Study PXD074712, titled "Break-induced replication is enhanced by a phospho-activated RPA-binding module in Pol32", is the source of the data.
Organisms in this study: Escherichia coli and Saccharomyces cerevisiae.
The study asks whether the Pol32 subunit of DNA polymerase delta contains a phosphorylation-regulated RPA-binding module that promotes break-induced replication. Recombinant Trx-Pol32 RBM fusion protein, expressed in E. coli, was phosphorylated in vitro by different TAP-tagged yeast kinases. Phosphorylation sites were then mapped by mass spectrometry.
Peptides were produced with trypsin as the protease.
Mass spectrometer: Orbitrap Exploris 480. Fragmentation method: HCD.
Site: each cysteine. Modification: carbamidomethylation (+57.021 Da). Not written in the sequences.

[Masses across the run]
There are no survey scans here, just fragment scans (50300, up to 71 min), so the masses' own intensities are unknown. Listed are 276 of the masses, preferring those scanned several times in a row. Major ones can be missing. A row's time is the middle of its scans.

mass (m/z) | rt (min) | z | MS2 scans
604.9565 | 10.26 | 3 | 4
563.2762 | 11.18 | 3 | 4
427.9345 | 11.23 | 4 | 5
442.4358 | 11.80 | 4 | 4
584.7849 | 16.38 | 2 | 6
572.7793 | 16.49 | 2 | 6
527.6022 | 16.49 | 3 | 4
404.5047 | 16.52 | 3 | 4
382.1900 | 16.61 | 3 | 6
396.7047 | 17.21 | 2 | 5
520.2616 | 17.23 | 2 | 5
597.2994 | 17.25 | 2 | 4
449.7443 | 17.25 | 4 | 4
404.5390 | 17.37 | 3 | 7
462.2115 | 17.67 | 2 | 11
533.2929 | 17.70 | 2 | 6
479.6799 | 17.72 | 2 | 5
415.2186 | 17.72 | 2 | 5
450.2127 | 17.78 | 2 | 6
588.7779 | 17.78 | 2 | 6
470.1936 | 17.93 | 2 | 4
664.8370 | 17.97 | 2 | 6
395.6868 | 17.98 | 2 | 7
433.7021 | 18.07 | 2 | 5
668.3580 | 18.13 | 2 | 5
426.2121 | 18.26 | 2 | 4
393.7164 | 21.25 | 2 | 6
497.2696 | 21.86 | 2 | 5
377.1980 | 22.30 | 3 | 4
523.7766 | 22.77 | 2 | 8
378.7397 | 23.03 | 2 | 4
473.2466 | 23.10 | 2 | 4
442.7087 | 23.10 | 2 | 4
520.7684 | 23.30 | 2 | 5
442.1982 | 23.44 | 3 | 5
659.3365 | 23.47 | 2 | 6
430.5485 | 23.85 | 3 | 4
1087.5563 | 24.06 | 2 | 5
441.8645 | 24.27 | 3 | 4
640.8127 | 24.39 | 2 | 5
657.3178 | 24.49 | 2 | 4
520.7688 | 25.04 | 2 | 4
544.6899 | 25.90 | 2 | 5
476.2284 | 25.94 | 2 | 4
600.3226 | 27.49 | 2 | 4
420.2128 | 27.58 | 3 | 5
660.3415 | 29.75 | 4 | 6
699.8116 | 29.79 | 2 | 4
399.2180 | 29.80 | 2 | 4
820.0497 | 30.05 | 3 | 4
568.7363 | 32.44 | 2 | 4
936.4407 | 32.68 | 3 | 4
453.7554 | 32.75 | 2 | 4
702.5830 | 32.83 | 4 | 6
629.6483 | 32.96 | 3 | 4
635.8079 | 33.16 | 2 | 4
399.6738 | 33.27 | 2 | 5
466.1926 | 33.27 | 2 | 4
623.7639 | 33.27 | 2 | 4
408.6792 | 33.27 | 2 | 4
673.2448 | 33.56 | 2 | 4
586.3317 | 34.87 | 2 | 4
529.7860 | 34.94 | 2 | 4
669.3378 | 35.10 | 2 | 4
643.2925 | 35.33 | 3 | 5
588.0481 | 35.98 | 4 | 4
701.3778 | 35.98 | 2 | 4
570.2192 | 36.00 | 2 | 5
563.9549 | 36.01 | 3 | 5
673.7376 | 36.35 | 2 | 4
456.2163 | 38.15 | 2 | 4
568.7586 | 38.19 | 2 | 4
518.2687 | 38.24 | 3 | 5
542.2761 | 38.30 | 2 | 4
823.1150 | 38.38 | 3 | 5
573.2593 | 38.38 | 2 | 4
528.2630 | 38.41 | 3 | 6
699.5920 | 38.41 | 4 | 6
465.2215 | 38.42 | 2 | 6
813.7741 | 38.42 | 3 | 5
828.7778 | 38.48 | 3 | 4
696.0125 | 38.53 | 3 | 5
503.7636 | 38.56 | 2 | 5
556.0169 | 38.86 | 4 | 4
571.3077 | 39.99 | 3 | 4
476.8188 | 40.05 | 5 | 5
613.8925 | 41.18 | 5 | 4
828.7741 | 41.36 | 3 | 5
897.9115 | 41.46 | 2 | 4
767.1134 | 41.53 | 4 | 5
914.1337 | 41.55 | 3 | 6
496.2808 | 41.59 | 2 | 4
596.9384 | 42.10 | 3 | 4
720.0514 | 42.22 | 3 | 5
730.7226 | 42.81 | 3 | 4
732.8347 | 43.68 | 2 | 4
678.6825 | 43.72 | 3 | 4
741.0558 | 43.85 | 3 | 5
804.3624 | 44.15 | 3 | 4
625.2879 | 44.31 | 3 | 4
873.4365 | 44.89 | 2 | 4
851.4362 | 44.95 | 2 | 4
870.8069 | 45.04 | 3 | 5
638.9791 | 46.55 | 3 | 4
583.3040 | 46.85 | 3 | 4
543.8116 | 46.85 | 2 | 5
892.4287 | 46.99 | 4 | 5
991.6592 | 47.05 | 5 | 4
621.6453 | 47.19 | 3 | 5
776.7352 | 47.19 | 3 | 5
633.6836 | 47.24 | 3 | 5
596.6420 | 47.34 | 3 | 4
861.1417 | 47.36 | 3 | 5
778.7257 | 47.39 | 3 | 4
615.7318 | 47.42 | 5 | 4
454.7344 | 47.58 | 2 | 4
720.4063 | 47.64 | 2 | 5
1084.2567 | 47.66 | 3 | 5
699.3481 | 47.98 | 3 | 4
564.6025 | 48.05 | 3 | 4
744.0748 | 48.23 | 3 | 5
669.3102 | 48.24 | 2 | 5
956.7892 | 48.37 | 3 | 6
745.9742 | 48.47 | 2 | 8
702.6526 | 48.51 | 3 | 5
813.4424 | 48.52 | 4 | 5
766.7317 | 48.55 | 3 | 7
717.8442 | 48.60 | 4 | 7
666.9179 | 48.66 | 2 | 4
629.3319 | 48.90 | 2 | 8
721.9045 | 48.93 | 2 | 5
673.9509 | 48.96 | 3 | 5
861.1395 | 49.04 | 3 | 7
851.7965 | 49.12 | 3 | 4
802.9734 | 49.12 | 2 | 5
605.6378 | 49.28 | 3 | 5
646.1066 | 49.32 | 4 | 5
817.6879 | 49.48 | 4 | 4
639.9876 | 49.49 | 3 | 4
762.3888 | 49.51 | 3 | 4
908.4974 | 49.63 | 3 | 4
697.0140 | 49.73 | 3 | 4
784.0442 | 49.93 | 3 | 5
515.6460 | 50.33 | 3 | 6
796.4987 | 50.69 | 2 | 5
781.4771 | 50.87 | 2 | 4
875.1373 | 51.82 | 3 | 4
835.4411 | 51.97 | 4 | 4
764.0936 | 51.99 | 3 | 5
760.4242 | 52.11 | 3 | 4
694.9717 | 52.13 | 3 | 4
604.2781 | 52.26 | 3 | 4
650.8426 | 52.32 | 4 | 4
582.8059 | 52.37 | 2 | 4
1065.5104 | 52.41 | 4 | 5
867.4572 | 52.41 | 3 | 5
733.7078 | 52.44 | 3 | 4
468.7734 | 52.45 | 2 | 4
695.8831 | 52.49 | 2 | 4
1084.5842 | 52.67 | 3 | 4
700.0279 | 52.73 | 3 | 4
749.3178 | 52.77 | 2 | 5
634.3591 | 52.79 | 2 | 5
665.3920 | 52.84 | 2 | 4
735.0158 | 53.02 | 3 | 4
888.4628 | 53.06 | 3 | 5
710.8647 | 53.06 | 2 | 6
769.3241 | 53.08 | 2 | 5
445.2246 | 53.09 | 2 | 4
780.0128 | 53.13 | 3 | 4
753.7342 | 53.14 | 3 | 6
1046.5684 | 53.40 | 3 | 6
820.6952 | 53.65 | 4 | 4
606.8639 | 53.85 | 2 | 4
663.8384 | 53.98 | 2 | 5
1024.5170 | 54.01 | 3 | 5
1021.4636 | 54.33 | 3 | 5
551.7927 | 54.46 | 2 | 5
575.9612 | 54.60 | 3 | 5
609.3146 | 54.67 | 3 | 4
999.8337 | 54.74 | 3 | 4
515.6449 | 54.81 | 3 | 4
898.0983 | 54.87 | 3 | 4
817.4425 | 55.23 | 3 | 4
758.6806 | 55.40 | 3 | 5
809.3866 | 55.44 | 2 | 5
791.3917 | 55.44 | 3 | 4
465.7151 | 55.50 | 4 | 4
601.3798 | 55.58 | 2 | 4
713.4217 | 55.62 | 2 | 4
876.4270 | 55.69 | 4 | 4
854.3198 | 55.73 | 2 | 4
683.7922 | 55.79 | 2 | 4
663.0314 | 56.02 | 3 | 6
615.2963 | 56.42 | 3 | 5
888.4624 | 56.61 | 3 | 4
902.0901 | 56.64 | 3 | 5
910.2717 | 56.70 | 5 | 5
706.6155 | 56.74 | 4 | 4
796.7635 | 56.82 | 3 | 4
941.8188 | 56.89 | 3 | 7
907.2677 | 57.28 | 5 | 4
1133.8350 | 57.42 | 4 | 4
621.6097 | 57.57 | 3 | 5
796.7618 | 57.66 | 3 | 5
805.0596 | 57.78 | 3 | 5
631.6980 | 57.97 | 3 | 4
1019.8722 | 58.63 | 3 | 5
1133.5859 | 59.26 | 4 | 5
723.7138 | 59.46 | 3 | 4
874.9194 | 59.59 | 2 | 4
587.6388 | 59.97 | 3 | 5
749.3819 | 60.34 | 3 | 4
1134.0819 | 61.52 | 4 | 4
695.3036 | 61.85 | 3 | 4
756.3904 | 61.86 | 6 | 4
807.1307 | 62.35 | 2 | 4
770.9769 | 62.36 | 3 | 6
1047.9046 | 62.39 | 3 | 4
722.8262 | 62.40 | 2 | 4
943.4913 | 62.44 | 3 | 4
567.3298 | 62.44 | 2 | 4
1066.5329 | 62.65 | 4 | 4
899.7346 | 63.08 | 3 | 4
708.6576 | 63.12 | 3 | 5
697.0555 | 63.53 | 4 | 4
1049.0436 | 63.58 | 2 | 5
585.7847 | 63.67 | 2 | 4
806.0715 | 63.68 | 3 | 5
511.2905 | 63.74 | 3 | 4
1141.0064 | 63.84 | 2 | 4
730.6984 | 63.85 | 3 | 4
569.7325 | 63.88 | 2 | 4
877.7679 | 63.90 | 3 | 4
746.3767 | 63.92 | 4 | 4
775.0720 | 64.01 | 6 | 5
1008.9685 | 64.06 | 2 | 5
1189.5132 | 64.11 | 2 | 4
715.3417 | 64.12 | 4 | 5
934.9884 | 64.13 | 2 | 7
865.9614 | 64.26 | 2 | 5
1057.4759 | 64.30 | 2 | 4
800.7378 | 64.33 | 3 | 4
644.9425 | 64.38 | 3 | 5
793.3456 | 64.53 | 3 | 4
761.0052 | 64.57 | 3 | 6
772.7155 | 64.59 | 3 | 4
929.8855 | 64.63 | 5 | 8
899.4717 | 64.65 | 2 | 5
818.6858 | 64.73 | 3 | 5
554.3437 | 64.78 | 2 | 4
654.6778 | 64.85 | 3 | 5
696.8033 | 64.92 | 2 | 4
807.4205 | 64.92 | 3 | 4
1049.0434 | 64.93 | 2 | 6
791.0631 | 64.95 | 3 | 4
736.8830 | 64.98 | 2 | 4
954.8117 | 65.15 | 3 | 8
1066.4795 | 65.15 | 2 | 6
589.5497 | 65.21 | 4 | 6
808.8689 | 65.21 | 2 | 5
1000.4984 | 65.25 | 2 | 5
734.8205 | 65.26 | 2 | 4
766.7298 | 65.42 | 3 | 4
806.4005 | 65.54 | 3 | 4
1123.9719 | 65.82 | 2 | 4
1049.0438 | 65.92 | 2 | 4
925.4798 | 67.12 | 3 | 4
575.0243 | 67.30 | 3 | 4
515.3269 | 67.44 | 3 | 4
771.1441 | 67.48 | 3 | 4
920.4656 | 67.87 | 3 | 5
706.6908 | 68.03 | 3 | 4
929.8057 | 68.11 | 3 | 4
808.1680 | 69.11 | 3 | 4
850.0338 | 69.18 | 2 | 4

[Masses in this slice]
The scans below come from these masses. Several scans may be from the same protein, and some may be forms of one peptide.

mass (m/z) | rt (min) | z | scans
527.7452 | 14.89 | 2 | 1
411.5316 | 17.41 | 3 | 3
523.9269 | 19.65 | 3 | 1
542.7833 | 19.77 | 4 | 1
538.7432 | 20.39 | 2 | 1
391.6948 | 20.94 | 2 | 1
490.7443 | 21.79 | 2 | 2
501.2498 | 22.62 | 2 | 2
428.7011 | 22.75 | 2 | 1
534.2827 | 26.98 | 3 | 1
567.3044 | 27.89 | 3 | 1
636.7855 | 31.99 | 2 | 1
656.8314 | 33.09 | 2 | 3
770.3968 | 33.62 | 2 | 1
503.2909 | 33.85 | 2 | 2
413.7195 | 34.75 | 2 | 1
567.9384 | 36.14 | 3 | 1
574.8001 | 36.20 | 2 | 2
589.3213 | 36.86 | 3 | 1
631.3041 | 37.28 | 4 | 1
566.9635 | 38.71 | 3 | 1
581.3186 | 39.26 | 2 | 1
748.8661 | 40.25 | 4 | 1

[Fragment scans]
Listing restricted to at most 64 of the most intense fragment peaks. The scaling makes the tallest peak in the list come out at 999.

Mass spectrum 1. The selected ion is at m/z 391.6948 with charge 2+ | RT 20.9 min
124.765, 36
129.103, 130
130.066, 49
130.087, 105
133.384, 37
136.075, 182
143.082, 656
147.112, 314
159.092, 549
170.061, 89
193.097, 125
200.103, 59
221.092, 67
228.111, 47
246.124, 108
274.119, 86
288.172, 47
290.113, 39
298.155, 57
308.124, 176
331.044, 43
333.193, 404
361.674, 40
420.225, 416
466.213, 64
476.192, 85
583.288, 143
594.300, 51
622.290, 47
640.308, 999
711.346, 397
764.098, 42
Labelled peaks: [(147.112, "y1"), (333.193, "y2"), (420.225, "y3"), (583.288, "y4"), (640.308, "y5"), (711.346, "y6"), (143.082, "b2"), (200.103, "b3"), (129.103, "y1-H2O"), (130.087, "y1-NH3"), (193.097, "GY-CO internal"), (221.092, "GY internal"), (246.124, "SW-CO internal"), (274.119, "SW internal"), (290.113, "GYS-H2O internal"), (308.124, "GYS internal"), (136.075, "immonium Y"), (159.092, "immonium W")]
Call: AAGYSWK
Confidence in the match: 99%
Also possible: none
Protein: Diacylglycerol kinase (dgkA, P0ABN3)

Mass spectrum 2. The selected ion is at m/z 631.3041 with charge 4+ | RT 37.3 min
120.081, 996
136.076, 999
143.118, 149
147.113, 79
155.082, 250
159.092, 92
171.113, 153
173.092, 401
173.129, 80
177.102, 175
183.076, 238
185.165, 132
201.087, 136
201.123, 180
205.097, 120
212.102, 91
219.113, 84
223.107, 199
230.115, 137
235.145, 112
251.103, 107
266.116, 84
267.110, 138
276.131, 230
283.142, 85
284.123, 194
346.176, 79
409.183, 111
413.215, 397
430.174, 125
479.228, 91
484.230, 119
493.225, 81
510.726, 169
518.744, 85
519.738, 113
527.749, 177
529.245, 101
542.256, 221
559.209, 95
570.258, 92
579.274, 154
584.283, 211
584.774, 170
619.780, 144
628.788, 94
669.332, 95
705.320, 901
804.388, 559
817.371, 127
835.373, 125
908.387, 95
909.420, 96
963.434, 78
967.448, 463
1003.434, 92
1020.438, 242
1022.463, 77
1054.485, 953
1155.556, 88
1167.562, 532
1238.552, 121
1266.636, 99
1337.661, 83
Labelled peaks: [(147.113, "y1"), (413.215, "y3"), (542.256, "y4"), (705.320, "y5"), (804.388, "y6"), (967.448, "y7"), (484.230, "y7^2"), (1054.485, "y8"), (527.749, "y8^2"), (1167.562, "y9"), (584.283, "y9^2"), (1266.636, "y10"), (1337.661, "y11"), (669.332, "y11^2"), (201.087, "b2"), (519.738, "b10^2"), (628.788, "b12^2"), (518.744, "y8-H2O^2"), (183.076, "b2-H2O"), (284.123, "b3-H2O"), (835.373, "b8-H2O"), (963.434, "b9-H2O"), (1020.438, "b10-H2O"), (510.726, "b10-H2O^2"), (1238.552, "b12-H2O"), (619.780, "b12-H2O^2"), (173.092, "a2"), (143.118, "AV-CO internal"), (171.113, "AV internal"), (173.129, "LS-CO internal"), (177.102, "GF-CO internal"), (201.123, "LS internal"), (205.097, "GF internal"), (212.102, "TQ-H2O internal"), (219.113, "FA internal"), (223.107, "SY-CO internal"), (230.115, "TQ internal"), (251.103, "SY internal"), (267.110, "EH internal"), (430.174, "YEH internal"), (120.081, "immonium F"), (136.076, "immonium Y")]
Call: EATQQHGTQGFAVLSYVYEHEK
Confidence in the match: 99%
Also possible: none
Protein: Nickel-responsive regulator (nikR, P0A6Z8)

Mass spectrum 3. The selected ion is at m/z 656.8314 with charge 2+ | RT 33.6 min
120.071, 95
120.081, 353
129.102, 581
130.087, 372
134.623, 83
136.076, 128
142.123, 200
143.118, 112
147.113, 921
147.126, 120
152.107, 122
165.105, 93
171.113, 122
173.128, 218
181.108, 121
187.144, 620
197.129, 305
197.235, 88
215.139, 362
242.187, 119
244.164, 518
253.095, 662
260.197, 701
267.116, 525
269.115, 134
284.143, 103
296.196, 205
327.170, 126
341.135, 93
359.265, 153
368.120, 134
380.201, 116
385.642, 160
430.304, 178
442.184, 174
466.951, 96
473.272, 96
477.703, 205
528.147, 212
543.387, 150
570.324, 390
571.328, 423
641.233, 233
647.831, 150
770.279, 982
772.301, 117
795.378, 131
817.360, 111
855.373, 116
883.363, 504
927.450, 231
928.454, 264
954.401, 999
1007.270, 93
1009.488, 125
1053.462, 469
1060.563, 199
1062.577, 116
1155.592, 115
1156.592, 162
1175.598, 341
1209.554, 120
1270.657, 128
Labelled peaks: [(147.113, "y1"), (260.197, "y2"), (359.265, "y3"), (430.304, "y4"), (543.387, "y5"), (473.272, "y8^2"), (1060.563, "y9"), (1175.598, "y10"), (253.095, "b2"), (368.120, "b3"), (528.147, "b4"), (641.233, "b5"), (770.279, "b6"), (385.642, "b6^2"), (883.363, "b7"), (442.184, "b7^2"), (954.401, "b8"), (477.703, "b8^2"), (1053.462, "b9"), (129.102, "y1-H2O"), (130.087, "y1-NH3"), (242.187, "y2-H2O"), (647.831, "p-H2O^2"), (143.118, "AV-CO internal"), (171.113, "AV internal")]
Call: HDDCLEIAVLK
Confidence in the match: 99%
Also possible: none
Protein: Nickel-responsive regulator (nikR, P0A6Z8)

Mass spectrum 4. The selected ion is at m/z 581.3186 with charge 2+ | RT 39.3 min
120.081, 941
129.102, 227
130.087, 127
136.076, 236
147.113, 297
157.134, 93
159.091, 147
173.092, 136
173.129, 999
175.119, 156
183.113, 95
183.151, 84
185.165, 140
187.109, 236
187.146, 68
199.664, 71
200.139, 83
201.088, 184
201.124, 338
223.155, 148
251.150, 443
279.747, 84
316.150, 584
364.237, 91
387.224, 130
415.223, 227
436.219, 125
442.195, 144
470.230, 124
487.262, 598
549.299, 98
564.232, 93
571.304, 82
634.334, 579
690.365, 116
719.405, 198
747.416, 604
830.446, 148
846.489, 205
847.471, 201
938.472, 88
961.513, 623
Labelled peaks: [(175.119, "y1"), (487.262, "y4"), (634.334, "y5"), (747.416, "y6"), (846.489, "y7"), (961.513, "y8"), (201.124, "b2"), (316.150, "b3"), (415.223, "b4"), (470.230, "y4-NH3"), (183.113, "b2-H2O"), (173.129, "a2"), (387.224, "a4"), (120.081, "immonium F")]
Call: SIDVLFPSQR
Confidence in the match: 99%
Also possible: none
Protein: Tyrosine recombinase XerD (xerD, Q8X574)

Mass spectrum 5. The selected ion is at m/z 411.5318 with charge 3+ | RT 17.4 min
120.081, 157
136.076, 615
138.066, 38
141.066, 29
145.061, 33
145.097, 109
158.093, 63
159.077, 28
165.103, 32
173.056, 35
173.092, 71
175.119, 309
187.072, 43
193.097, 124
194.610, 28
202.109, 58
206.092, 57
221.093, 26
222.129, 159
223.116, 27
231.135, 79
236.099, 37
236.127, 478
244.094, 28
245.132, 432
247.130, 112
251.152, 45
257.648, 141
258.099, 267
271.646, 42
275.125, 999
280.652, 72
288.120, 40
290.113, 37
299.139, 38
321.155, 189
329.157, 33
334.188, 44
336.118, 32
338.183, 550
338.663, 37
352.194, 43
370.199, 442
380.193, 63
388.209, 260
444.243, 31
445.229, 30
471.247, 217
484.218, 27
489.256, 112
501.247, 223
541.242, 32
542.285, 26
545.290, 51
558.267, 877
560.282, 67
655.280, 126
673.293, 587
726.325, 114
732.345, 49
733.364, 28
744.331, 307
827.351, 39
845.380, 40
Labelled peaks: [(175.119, "y1"), (338.183, "y2"), (501.247, "y3"), (558.267, "y4"), (673.293, "y5"), (744.331, "y6"), (845.380, "y7"), (275.125, "b2"), (138.066, "b2^2"), (388.209, "b3"), (194.610, "b3^2"), (489.256, "b4"), (245.132, "b4^2"), (280.652, "b5^2"), (732.345, "b7"), (158.093, "y1-NH3"), (321.155, "y2-NH3"), (484.218, "y3-NH3"), (541.242, "y4-NH3"), (655.280, "y5-H2O"), (726.325, "y6-H2O"), (370.199, "b3-H2O"), (471.247, "b4-H2O"), (236.127, "b4-H2O^2"), (542.285, "b5-H2O"), (271.646, "b5-H2O^2"), (329.157, "b6-H2O^2"), (247.130, "a2"), (145.061, "DG-CO internal"), (145.097, "TA-CO internal"), (159.077, "AD-CO internal"), (173.056, "DG internal"), (173.092, "TA internal"), (187.072, "AD internal"), (193.097, "GY-CO internal"), (221.093, "GY internal"), (244.094, "ADG internal"), (251.152, "HI internal"), (288.120, "TAD internal"), (336.118, "DGY internal"), (136.076, "immonium Y")]
Call: HHITADGYYR
Confidence in the match: 99%
Also possible: none
Protein: Large ribosomal subunit protein bL32 (rpmF, P0A7N5)

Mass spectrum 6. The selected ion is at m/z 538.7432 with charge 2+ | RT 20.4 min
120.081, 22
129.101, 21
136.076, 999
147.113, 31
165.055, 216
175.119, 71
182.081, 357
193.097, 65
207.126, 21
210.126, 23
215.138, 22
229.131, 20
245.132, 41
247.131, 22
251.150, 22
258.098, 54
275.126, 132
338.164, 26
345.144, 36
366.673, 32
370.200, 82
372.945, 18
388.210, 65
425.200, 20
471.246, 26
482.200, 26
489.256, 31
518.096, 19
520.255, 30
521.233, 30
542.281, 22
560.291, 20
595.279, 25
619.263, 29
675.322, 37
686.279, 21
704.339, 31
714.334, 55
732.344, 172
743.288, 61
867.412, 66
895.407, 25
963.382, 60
Compared with scan 5, the neutral mass is about 156.10 Da lighter. Shared peaks include scan 5's b2, b3, b4, b4^2 and b7. Moved by the same mass: scan 5's y2 to 182.081 (y1 here), y3 to 345.144 (y2 here).
Labelled peaks: [(182.081, "y1"), (345.144, "y2"), (275.126, "b2"), (388.210, "b3"), (489.256, "b4"), (245.132, "b4^2"), (560.291, "b5"), (675.322, "b6"), (338.164, "b6^2"), (732.344, "b7"), (366.673, "b7^2"), (895.407, "b8"), (370.200, "b3-H2O"), (471.246, "b4-H2O"), (542.281, "b5-H2O"), (714.334, "b7-H2O"), (247.131, "a2"), (867.412, "a8"), (215.138, "IT internal"), (251.150, "HI internal"), (136.076, "immonium Y")]
Call: HHITADGYY
Confidence in the match: 99%
Also possible: none
Protein: Large ribosomal subunit protein bL32 (rpmF, P0A7N5)

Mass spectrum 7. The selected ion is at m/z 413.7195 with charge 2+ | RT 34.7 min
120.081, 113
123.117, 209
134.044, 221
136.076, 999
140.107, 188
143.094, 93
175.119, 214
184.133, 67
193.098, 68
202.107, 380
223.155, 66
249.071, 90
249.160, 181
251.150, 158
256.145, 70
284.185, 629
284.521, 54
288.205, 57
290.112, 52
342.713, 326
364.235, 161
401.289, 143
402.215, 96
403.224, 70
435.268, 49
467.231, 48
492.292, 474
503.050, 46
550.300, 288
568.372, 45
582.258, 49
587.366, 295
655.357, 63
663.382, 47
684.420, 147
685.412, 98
Labelled peaks: no ion series assigned
Call: no reliable match

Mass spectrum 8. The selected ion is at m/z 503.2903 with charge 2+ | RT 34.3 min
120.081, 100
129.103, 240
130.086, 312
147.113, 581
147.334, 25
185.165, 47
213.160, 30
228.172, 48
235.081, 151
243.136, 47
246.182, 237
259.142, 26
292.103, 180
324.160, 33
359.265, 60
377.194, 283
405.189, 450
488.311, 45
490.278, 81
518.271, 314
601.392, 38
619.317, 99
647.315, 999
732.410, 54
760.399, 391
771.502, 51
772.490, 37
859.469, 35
Labelled peaks: [(147.113, "y1"), (246.182, "y2"), (359.265, "y3"), (488.311, "y4"), (601.392, "y5"), (405.189, "b3"), (518.271, "b4"), (647.315, "b5"), (324.160, "b5^2"), (760.399, "b6"), (859.469, "b7"), (129.103, "y1-H2O"), (130.086, "y1-NH3"), (228.172, "y2-H2O"), (377.194, "a3"), (490.278, "a4"), (732.410, "a6"), (185.165, "IV-CO internal"), (213.160, "IV internal"), (243.136, "IE internal")]
Call: TRM(+15.99)IEIVK
Confidence in the match: 99%
Also possible: none
Protein: 25S rRNA (cytosine(2870)-C(5))-methyltransferase (NOP2, P40991, Saccharomyces cerevisiae)

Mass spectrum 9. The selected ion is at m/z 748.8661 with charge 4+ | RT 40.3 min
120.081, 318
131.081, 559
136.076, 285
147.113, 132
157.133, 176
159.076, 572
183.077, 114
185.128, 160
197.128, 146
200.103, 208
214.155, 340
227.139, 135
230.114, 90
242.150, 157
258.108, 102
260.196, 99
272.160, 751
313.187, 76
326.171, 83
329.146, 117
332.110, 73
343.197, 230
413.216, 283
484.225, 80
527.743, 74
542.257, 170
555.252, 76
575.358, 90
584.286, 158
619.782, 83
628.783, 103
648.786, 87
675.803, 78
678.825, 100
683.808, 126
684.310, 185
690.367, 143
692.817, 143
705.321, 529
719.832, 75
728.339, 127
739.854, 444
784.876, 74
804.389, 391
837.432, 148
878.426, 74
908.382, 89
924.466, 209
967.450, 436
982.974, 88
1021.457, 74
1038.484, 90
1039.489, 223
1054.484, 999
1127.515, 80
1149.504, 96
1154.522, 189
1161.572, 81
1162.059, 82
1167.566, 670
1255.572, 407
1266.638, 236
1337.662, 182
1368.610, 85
Relative to scan 2, the neutral mass is about 470.25 Da heavier. The peaks in common include scan 2's y7, y7^2, y8, y8^2, y9, y9^2, y10 and y11.
Labelled peaks: [(147.113, "y1"), (413.216, "y3"), (542.257, "y4"), (705.321, "y5"), (804.389, "y6"), (967.450, "y7"), (484.225, "y7^2"), (1054.484, "y8"), (527.743, "y8^2"), (1167.566, "y9"), (584.286, "y9^2"), (1266.638, "y10"), (1337.662, "y11"), (982.974, "y17^2"), (1161.572, "y20^2"), (159.076, "b2"), (272.160, "b3"), (343.197, "b4"), (1038.484, "y18-NH3^2"), (131.081, "a2"), (157.133, "AL-CO internal"), (185.128, "AL internal"), (200.103, "AQ internal"), (230.114, "TQ internal"), (258.108, "QE internal"), (313.187, "LAQ internal"), (329.146, "AQE internal"), (120.081, "immonium F"), (136.076, "immonium Y")]
Call: SALAQEATQQHGTQGFAVLSYVYEHEK
Confidence in the match: 99%
Also possible: none
Protein: Nickel-responsive regulator (nikR, P0A6Z8)

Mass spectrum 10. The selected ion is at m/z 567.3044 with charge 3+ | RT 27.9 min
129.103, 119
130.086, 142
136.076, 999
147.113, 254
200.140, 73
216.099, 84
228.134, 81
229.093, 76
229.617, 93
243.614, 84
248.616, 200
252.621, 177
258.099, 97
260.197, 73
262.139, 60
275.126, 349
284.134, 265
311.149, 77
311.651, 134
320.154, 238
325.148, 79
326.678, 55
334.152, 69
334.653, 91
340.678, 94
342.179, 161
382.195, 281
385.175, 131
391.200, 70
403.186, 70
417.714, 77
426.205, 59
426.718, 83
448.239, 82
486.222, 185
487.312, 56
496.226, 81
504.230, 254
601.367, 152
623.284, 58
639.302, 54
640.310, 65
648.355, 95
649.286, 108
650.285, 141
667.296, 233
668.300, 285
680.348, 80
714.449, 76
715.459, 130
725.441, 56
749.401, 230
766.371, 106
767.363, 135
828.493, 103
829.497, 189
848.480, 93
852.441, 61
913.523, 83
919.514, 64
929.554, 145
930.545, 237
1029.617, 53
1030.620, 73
Labelled peaks: [(147.113, "y1"), (262.139, "y2"), (448.239, "y4"), (648.355, "y6"), (749.401, "y7"), (848.480, "y8"), (919.514, "y9"), (496.226, "b4"), (248.616, "b4^2"), (284.134, "b5^2"), (680.348, "b6"), (340.678, "b6^2"), (391.200, "b7^2"), (852.441, "b8"), (426.718, "b8^2"), (129.103, "y1-H2O"), (130.086, "y1-NH3"), (275.126, "b5-H2O^2"), (382.195, "b7-H2O^2"), (417.714, "b8-H2O^2")]
Call: RSHDALTAVTSLSVDK
Confidence in the match: 99%
Also possible: none
Protein: Large ribosomal subunit protein bL32 (rpmF, P0A7N5)

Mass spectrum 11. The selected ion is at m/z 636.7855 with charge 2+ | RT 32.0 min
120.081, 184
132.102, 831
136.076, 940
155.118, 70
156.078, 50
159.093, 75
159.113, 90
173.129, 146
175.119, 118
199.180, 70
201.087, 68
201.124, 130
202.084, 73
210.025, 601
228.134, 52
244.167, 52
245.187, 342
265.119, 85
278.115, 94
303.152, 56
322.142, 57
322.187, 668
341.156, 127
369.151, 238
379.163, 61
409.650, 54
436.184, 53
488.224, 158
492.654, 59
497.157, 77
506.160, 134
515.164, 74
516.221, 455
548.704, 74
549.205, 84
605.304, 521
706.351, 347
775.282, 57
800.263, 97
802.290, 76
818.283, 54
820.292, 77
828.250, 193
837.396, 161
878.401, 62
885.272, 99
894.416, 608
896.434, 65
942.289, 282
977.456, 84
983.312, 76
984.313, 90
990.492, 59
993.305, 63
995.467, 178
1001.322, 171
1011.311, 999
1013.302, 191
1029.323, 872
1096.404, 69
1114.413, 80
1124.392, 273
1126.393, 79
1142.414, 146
Labelled peaks: [(175.119, "y1"), (322.187, "y2"), (605.304, "y5"), (706.351, "y6"), (837.396, "y7"), (894.416, "y8"), (995.467, "y9"), (278.115, "b3"), (379.163, "b4"), (436.184, "b5"), (977.456, "y9-H2O"), (322.142, "GYT internal"), (120.081, "immonium F"), (136.076, "immonium Y")]
Call: GGYTGMTPADFR
Confidence in the match: 99%
Also possible: none
Protein: D-tagatose-1,6-bisphosphate aldolase subunit GatZ (gatZ, P0C8J8) (or a close relative)

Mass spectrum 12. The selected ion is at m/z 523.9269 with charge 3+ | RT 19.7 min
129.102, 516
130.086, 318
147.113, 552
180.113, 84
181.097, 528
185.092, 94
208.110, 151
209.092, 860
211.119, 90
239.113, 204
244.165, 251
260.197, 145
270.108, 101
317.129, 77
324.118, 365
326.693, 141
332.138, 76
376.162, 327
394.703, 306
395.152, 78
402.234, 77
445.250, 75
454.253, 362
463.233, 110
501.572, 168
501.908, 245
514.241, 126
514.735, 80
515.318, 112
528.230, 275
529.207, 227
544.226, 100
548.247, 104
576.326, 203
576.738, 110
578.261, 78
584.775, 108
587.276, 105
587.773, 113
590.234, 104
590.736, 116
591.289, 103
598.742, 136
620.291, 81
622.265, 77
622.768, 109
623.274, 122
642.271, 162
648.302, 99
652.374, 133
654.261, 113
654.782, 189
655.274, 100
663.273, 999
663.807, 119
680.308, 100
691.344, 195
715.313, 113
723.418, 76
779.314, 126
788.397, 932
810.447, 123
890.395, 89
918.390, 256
Labelled peaks: [(147.113, "y1"), (244.165, "y2"), (402.234, "y4"), (515.318, "y5"), (652.374, "y6"), (326.693, "y6^2"), (723.418, "y7"), (810.447, "y8"), (454.253, "y9^2"), (548.247, "b4"), (663.273, "b5"), (332.138, "b5^2"), (918.390, "b8"), (528.230, "b9^2"), (584.775, "b10^2"), (620.291, "b11^2"), (663.807, "b12^2"), (129.102, "y1-H2O"), (130.086, "y1-NH3"), (445.250, "y9-H2O^2"), (208.110, "b3-H2O^2"), (890.395, "a8")]
Call: FREDDPSAHLASPK
Confidence in the match: 99%
Also possible: none
Protein: Tyrosine recombinase XerD (xerD, Q8X574)

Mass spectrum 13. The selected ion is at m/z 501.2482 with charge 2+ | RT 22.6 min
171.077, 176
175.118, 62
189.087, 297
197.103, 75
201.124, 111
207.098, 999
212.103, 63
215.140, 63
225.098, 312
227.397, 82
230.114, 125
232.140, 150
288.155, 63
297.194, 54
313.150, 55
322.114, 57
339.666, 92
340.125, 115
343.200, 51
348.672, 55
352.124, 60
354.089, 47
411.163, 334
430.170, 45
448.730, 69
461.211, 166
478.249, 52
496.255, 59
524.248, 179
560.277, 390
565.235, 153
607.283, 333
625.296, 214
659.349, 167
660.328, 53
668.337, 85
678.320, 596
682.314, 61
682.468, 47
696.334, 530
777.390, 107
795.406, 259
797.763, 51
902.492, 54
Labelled peaks: [(207.098, "y2"), (478.249, "y5"), (777.390, "y8"), (225.098, "b2"), (340.125, "b3"), (411.163, "b4"), (524.248, "b5"), (625.296, "b6"), (313.150, "b6^2"), (696.334, "b7"), (348.672, "b7^2"), (795.406, "b8"), (448.730, "b9^2"), (189.087, "y2-H2O"), (288.155, "y3-H2O"), (322.114, "b3-H2O"), (607.283, "b6-H2O"), (678.320, "b7-H2O"), (339.666, "b7-H2O^2"), (197.103, "a2"), (496.255, "a5"), (668.337, "a7"), (201.124, "VT internal"), (215.140, "LT internal")]
Call: SHDALTAVTS
Confidence in the match: 99%
Also possible: none
Protein: Large ribosomal subunit protein bL32 (rpmF, P0A7N5)

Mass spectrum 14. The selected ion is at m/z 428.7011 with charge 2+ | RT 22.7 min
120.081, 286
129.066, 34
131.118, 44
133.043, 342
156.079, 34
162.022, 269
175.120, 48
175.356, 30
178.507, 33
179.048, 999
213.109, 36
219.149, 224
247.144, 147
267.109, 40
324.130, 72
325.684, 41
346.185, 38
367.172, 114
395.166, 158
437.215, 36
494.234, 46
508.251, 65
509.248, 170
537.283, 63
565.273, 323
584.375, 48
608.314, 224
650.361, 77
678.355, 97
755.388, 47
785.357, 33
Labelled peaks: [(179.048, "y1"), (785.357, "y7"), (129.066, "b2"), (395.166, "b4"), (508.251, "b5"), (565.273, "b6"), (678.355, "b7"), (367.172, "a4"), (650.361, "a7"), (267.109, "EH internal"), (324.130, "GEH internal"), (437.215, "GEHI internal"), (133.043, "immonium C(cam)")]
Call: AGEHIGIC
Confidence in the match: 99%
Also possible: none
Protein: D-tagatose-1,6-bisphosphate aldolase subunit GatZ (gatZ, P0C8J8)

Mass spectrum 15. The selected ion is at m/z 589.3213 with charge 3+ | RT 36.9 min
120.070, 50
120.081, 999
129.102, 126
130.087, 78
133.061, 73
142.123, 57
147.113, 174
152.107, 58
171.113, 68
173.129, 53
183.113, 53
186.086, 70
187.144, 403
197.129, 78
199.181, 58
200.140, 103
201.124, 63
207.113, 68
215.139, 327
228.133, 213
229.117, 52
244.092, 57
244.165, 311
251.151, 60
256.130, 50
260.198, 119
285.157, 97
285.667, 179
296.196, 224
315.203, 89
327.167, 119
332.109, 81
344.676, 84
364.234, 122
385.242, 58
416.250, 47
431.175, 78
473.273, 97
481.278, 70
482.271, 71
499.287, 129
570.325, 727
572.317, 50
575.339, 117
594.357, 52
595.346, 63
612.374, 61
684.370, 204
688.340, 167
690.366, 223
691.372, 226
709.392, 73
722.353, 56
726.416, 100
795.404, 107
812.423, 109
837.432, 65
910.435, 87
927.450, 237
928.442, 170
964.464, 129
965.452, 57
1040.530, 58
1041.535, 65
Labelled peaks: [(147.113, "y1"), (244.165, "y2"), (315.203, "y3"), (416.250, "y4"), (473.273, "y5"), (570.325, "y6"), (285.667, "y6^2"), (684.370, "y7"), (812.423, "y8"), (927.450, "y9"), (1040.530, "y10"), (215.139, "b2"), (385.242, "b4"), (499.287, "b5"), (612.374, "b6"), (726.416, "b7"), (129.102, "y1-H2O"), (130.087, "y1-NH3"), (228.133, "y5-H2O^2"), (795.404, "y8-NH3"), (910.435, "y9-NH3"), (197.129, "b2-H2O"), (296.196, "b3-H2O"), (481.278, "b5-H2O"), (594.357, "b6-H2O"), (595.346, "b6-NH3"), (709.392, "b7-NH3"), (187.144, "a2"), (171.113, "VA internal"), (173.129, "TV-CO internal"), (183.113, "TV-H2O internal"), (186.086, "AN internal"), (201.124, "TV internal"), (229.117, "ID internal"), (244.092, "DQ internal"), (256.130, "PGT internal"), (285.157, "VAN internal"), (327.167, "PGTA internal"), (1041.535, "y10 M+1")]
Call: LTVANLNIDQNPGTAPK
Confidence in the match: 75%
Also possible: other [25%]

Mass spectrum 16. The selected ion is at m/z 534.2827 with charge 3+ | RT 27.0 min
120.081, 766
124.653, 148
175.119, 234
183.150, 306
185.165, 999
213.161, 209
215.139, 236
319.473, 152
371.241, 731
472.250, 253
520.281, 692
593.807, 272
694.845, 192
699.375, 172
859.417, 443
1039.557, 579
Labelled peaks: [(175.119, "y1"), (371.241, "y3"), (1039.557, "y9"), (520.281, "y9^2"), (694.845, "y12^2"), (213.161, "b2"), (185.165, "a2"), (120.081, "immonium F")]
Call: LVDSFPAQEKDPVR
Confidence in the match: 90%
Also possible: none
Protein: Uncharacterized protein YggR (yggR, P52052)

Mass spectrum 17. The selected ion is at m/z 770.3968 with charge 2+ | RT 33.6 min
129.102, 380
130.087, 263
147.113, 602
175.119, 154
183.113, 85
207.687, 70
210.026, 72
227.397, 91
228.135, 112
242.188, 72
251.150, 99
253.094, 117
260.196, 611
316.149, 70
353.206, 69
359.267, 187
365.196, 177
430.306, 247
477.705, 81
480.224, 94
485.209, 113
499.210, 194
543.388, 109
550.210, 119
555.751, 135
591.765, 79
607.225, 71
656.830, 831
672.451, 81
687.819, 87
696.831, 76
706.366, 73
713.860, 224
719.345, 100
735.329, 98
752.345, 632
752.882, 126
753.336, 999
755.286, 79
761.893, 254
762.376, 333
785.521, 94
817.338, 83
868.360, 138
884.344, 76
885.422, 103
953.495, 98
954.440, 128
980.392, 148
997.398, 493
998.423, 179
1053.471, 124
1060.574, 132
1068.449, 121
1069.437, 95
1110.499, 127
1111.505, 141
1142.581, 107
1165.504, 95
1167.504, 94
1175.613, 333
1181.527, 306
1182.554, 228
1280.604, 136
Against scan 3, this peptide measures about 227.13 Da heavier. The peaks in common include that scan's y1, y2, y3, y4, y5, y9 and y10. Moved by the same mass, divided by the ion's charge: that scan's b2 to 480.224 (b4 here), b4 to 755.286 (b6 here), b5 to 868.360 (b7 here), b6 to 997.398 (b8 here), b6^2 to 499.210 (b8^2 here).
Labelled peaks: [(147.113, "y1"), (260.196, "y2"), (359.267, "y3"), (430.306, "y4"), (543.388, "y5"), (785.521, "y7"), (1060.574, "y9"), (1175.613, "y10"), (656.830, "y11^2"), (713.860, "y12^2"), (228.135, "b2"), (365.196, "b3"), (480.224, "b4"), (755.286, "b6"), (868.360, "b7"), (997.398, "b8"), (499.210, "b8^2"), (1110.499, "b9"), (555.751, "b9^2"), (1181.527, "b10"), (1280.604, "b11"), (129.102, "y1-H2O"), (130.087, "y1-NH3"), (242.188, "y2-H2O"), (980.392, "b8-NH3"), (761.893, "p-NH3^2"), (253.094, "HD internal"), (1111.505, "b9 M+1")]
Call: INHDDCLEIAVLK
Confidence in the match: 99%
Also possible: none
Protein: Nickel-responsive regulator (nikR, P0A6Z8)

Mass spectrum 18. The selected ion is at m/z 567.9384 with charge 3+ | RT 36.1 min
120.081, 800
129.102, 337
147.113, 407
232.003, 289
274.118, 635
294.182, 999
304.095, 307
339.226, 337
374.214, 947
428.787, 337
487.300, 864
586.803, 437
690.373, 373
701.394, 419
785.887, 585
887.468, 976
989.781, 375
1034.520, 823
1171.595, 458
Labelled peaks: [(374.214, "y3"), (487.300, "y4"), (701.394, "y6"), (887.468, "y8"), (1034.520, "y9"), (1171.595, "y10"), (785.887, "y14^2"), (304.095, "b3"), (120.081, "immonium F")]
Call: MGDVQHFADDVIAQR
Confidence in the match: 99%
Also possible: none
Protein: Nickel-responsive regulator (nikR, P0A6Z8)

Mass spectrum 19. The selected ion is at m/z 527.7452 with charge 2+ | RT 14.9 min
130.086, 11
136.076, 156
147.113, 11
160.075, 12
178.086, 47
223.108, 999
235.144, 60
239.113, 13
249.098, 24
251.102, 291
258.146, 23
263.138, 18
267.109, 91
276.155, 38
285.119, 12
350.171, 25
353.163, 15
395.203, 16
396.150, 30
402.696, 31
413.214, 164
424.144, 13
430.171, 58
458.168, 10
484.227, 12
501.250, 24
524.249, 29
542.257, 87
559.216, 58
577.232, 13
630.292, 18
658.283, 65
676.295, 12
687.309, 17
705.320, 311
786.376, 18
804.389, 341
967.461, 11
Relative to scan 2, this peptide measures about 1467.71 Da lighter. Recurring here: that scan's y1, y3, y4, y5, y6 and y7^2.
Labelled peaks: [(147.113, "y1"), (276.155, "y2"), (413.214, "y3"), (542.257, "y4"), (705.320, "y5"), (353.163, "y5^2"), (804.389, "y6"), (402.696, "y6^2"), (484.227, "y7^2"), (251.102, "b2"), (350.171, "b3"), (130.086, "y1-NH3"), (258.146, "y2-H2O"), (395.203, "y3-H2O"), (524.249, "y4-H2O"), (687.309, "y5-H2O"), (786.376, "y6-H2O"), (223.108, "a2"), (235.144, "YV-CO internal"), (239.113, "EH-CO internal"), (249.098, "EH-H2O internal"), (263.138, "YV internal"), (267.109, "EH internal"), (396.150, "EHE internal"), (430.171, "YEH internal"), (559.216, "YEHE internal"), (136.076, "immonium Y")]
Call: SYVYEHEK
Confidence in the match: 99%
Also possible: none
Protein: Nickel-responsive regulator (nikR, P0A6Z8)

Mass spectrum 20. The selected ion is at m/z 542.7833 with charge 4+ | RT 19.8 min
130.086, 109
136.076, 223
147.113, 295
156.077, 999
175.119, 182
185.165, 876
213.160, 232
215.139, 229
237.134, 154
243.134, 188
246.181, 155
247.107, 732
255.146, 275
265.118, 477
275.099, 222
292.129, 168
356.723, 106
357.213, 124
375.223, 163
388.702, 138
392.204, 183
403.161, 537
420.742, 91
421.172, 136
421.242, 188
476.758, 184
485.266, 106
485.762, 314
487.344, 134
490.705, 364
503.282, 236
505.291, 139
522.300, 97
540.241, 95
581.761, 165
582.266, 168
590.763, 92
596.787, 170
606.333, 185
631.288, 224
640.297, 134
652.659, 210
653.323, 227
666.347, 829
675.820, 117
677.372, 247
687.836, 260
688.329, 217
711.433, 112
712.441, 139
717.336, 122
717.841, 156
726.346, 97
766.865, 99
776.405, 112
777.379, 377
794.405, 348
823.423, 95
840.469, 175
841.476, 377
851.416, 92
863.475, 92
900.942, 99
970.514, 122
Labelled peaks: [(156.077, "y1"), (255.146, "y2"), (392.204, "y3"), (505.291, "y4"), (606.333, "y5"), (677.372, "y6"), (863.475, "y8"), (652.659, "y17^3"), (213.160, "b2"), (596.787, "b10^2"), (653.323, "b11^2"), (237.134, "y2-H2O"), (687.836, "b12-H2O^2"), (688.329, "b12-NH3^2"), (823.423, "b15-H2O^2"), (185.165, "a2"), (540.241, "QHHH internal")]
Call: IVSTQHHHHDLSVATLHVH
Confidence in the match: 99%
Also possible: none
Protein: Nickel-responsive regulator (nikR, P0A6Z8)

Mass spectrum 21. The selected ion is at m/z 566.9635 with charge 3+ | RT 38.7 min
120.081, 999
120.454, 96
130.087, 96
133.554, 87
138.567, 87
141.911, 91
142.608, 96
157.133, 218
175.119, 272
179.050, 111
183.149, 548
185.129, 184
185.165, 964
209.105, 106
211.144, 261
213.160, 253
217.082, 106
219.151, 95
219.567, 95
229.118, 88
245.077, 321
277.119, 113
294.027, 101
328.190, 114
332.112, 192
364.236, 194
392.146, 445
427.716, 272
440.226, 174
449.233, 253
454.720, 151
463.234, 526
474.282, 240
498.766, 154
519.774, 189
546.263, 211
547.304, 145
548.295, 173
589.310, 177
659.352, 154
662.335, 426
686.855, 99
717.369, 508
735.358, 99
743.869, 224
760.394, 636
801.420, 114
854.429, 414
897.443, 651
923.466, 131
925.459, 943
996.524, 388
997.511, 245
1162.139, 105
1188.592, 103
Labelled peaks: [(175.119, "y1"), (546.263, "y5"), (659.352, "y6"), (760.394, "y7"), (897.443, "y8"), (449.233, "y8^2"), (996.524, "y9"), (498.766, "y9^2"), (548.295, "y10^2"), (743.869, "y13^2"), (213.160, "b2"), (328.190, "b3"), (440.226, "y8-H2O^2"), (735.358, "y13-NH3^2"), (185.165, "a2"), (217.082, "DE-CO internal"), (229.118, "LD internal"), (245.077, "DE internal"), (277.119, "EF internal"), (392.146, "DEF internal"), (120.081, "immonium F")]
Call: VLDEFVVHTLGENAR
Confidence in the match: 99%
Also possible: none
Protein: Pyrimidine/purine nucleotide 5'-monophosphate nucleosidase (ppnN, P0ADS0)

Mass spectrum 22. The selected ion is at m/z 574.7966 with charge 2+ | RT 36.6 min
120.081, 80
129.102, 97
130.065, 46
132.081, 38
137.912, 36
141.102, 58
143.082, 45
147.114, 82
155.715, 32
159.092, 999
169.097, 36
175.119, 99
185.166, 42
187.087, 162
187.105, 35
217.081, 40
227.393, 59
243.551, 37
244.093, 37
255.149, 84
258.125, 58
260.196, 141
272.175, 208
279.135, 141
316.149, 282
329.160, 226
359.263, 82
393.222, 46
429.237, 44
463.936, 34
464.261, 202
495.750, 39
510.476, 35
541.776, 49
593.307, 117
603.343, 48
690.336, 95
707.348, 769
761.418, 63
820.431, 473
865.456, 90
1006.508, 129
Labelled peaks: [(175.119, "y1"), (393.222, "y3"), (464.261, "y4"), (593.307, "y5"), (707.348, "y6"), (820.431, "y7"), (1006.508, "y8"), (143.082, "b2"), (329.160, "b3"), (244.093, "NE internal"), (258.125, "AW internal"), (120.081, "immonium F"), (159.092, "immonium W")]
Call: AAWINEAAFR
Confidence in the match: 99%
Also possible: none
Protein: Diacylglycerol kinase (dgkA, P0ABN3)

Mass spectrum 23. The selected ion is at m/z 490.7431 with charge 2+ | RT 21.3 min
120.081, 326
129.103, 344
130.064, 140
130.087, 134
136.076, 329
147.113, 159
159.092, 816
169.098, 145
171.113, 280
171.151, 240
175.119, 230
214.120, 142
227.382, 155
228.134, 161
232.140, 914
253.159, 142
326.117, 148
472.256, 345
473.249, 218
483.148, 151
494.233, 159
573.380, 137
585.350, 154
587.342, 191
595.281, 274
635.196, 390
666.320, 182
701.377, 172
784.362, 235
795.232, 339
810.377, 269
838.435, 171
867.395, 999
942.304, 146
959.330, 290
Labelled peaks: [(175.119, "y1"), (232.140, "y2"), (494.233, "y4"), (595.281, "y5"), (666.320, "y6"), (810.377, "y8"), (867.395, "y9"), (171.113, "b2"), (228.134, "b3"), (120.081, "immonium F")]
Call: IGGSATFN(+0.98)GR
Confidence in the match: 99%
Also possible: none
Protein: Oligopeptide transport ATP-binding protein OppD (oppD, P76027)

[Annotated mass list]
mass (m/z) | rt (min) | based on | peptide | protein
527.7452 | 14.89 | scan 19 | SYVYEHEK | nikR
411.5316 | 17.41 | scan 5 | HHITADGYYR | rpmF
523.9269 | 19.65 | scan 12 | FREDDPSAHLASPK | xerD
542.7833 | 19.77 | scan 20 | IVSTQHHHHDLSVATLHVH | nikR
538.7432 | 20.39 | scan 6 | HHITADGYY | rpmF
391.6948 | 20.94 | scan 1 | AAGYSWK | dgkA
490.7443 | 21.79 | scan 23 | IGGSATFN(+0.98)GR | oppD
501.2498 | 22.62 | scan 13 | SHDALTAVTS | rpmF
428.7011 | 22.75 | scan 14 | AGEHIGIC | gatZ
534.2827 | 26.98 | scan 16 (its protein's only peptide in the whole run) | LVDSFPAQEKDPVR | yggR (rests on one peptide)
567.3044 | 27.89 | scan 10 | RSHDALTAVTSLSVDK | rpmF
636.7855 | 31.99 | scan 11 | GGYTGMTPADFR | gatZ (or a close relative)
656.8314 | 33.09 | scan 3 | HDDCLEIAVLK | nikR
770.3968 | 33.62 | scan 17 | INHDDCLEIAVLK | nikR
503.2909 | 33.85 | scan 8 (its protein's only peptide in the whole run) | TRM(+15.99)IEIVK | NOP2 (rests on one peptide)
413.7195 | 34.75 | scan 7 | unassigned | -
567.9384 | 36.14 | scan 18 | MGDVQHFADDVIAQR | nikR
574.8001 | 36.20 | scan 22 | AAWINEAAFR | dgkA
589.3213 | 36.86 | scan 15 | LTVANLNIDQNPGTAPK (uncertain) | -
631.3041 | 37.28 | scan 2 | EATQQHGTQGFAVLSYVYEHEK | nikR
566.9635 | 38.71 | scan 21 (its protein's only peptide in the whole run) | VLDEFVVHTLGENAR | ppnN (rests on one peptide)
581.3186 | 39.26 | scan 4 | SIDVLFPSQR | xerD
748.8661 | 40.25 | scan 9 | SALAQEATQQHGTQGFAVLSYVYEHEK | nikR

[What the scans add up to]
- Scans 1 and 22: 2 peptides of Diacylglycerol kinase (dgkA, P0ABN3). These scans cover residues 14-20 and 24-33 of its 122 residues.
- Scans 2, 3, 9, 17, 18, 19 and 20: 7 peptides of Nickel-responsive regulator (nikR, P0A6Z8). These scans cover residues 38-64, 71-102 and 105-119 of its 133 residues.
- Scans 4 and 12: 2 peptides of Tyrosine recombinase XerD (xerD, Q8X574). These scans cover residues 91-104 and 205-214 of its 298 residues.
- Scans 5, 6, 10 and 13: 4 peptides of Large ribosomal subunit protein bL32 (rpmF, P0A7N5). These scans cover residues 17-32 and 41-50 of its 57 residues.
- Scans 11 and 14: 2 peptides of D-tagatose-1,6-bisphosphate aldolase subunit GatZ (gatZ, P0C8J8). These scans cover residues 10-17 and 54-65 of its 420 residues. 1 of the peptides could also come from a close relative.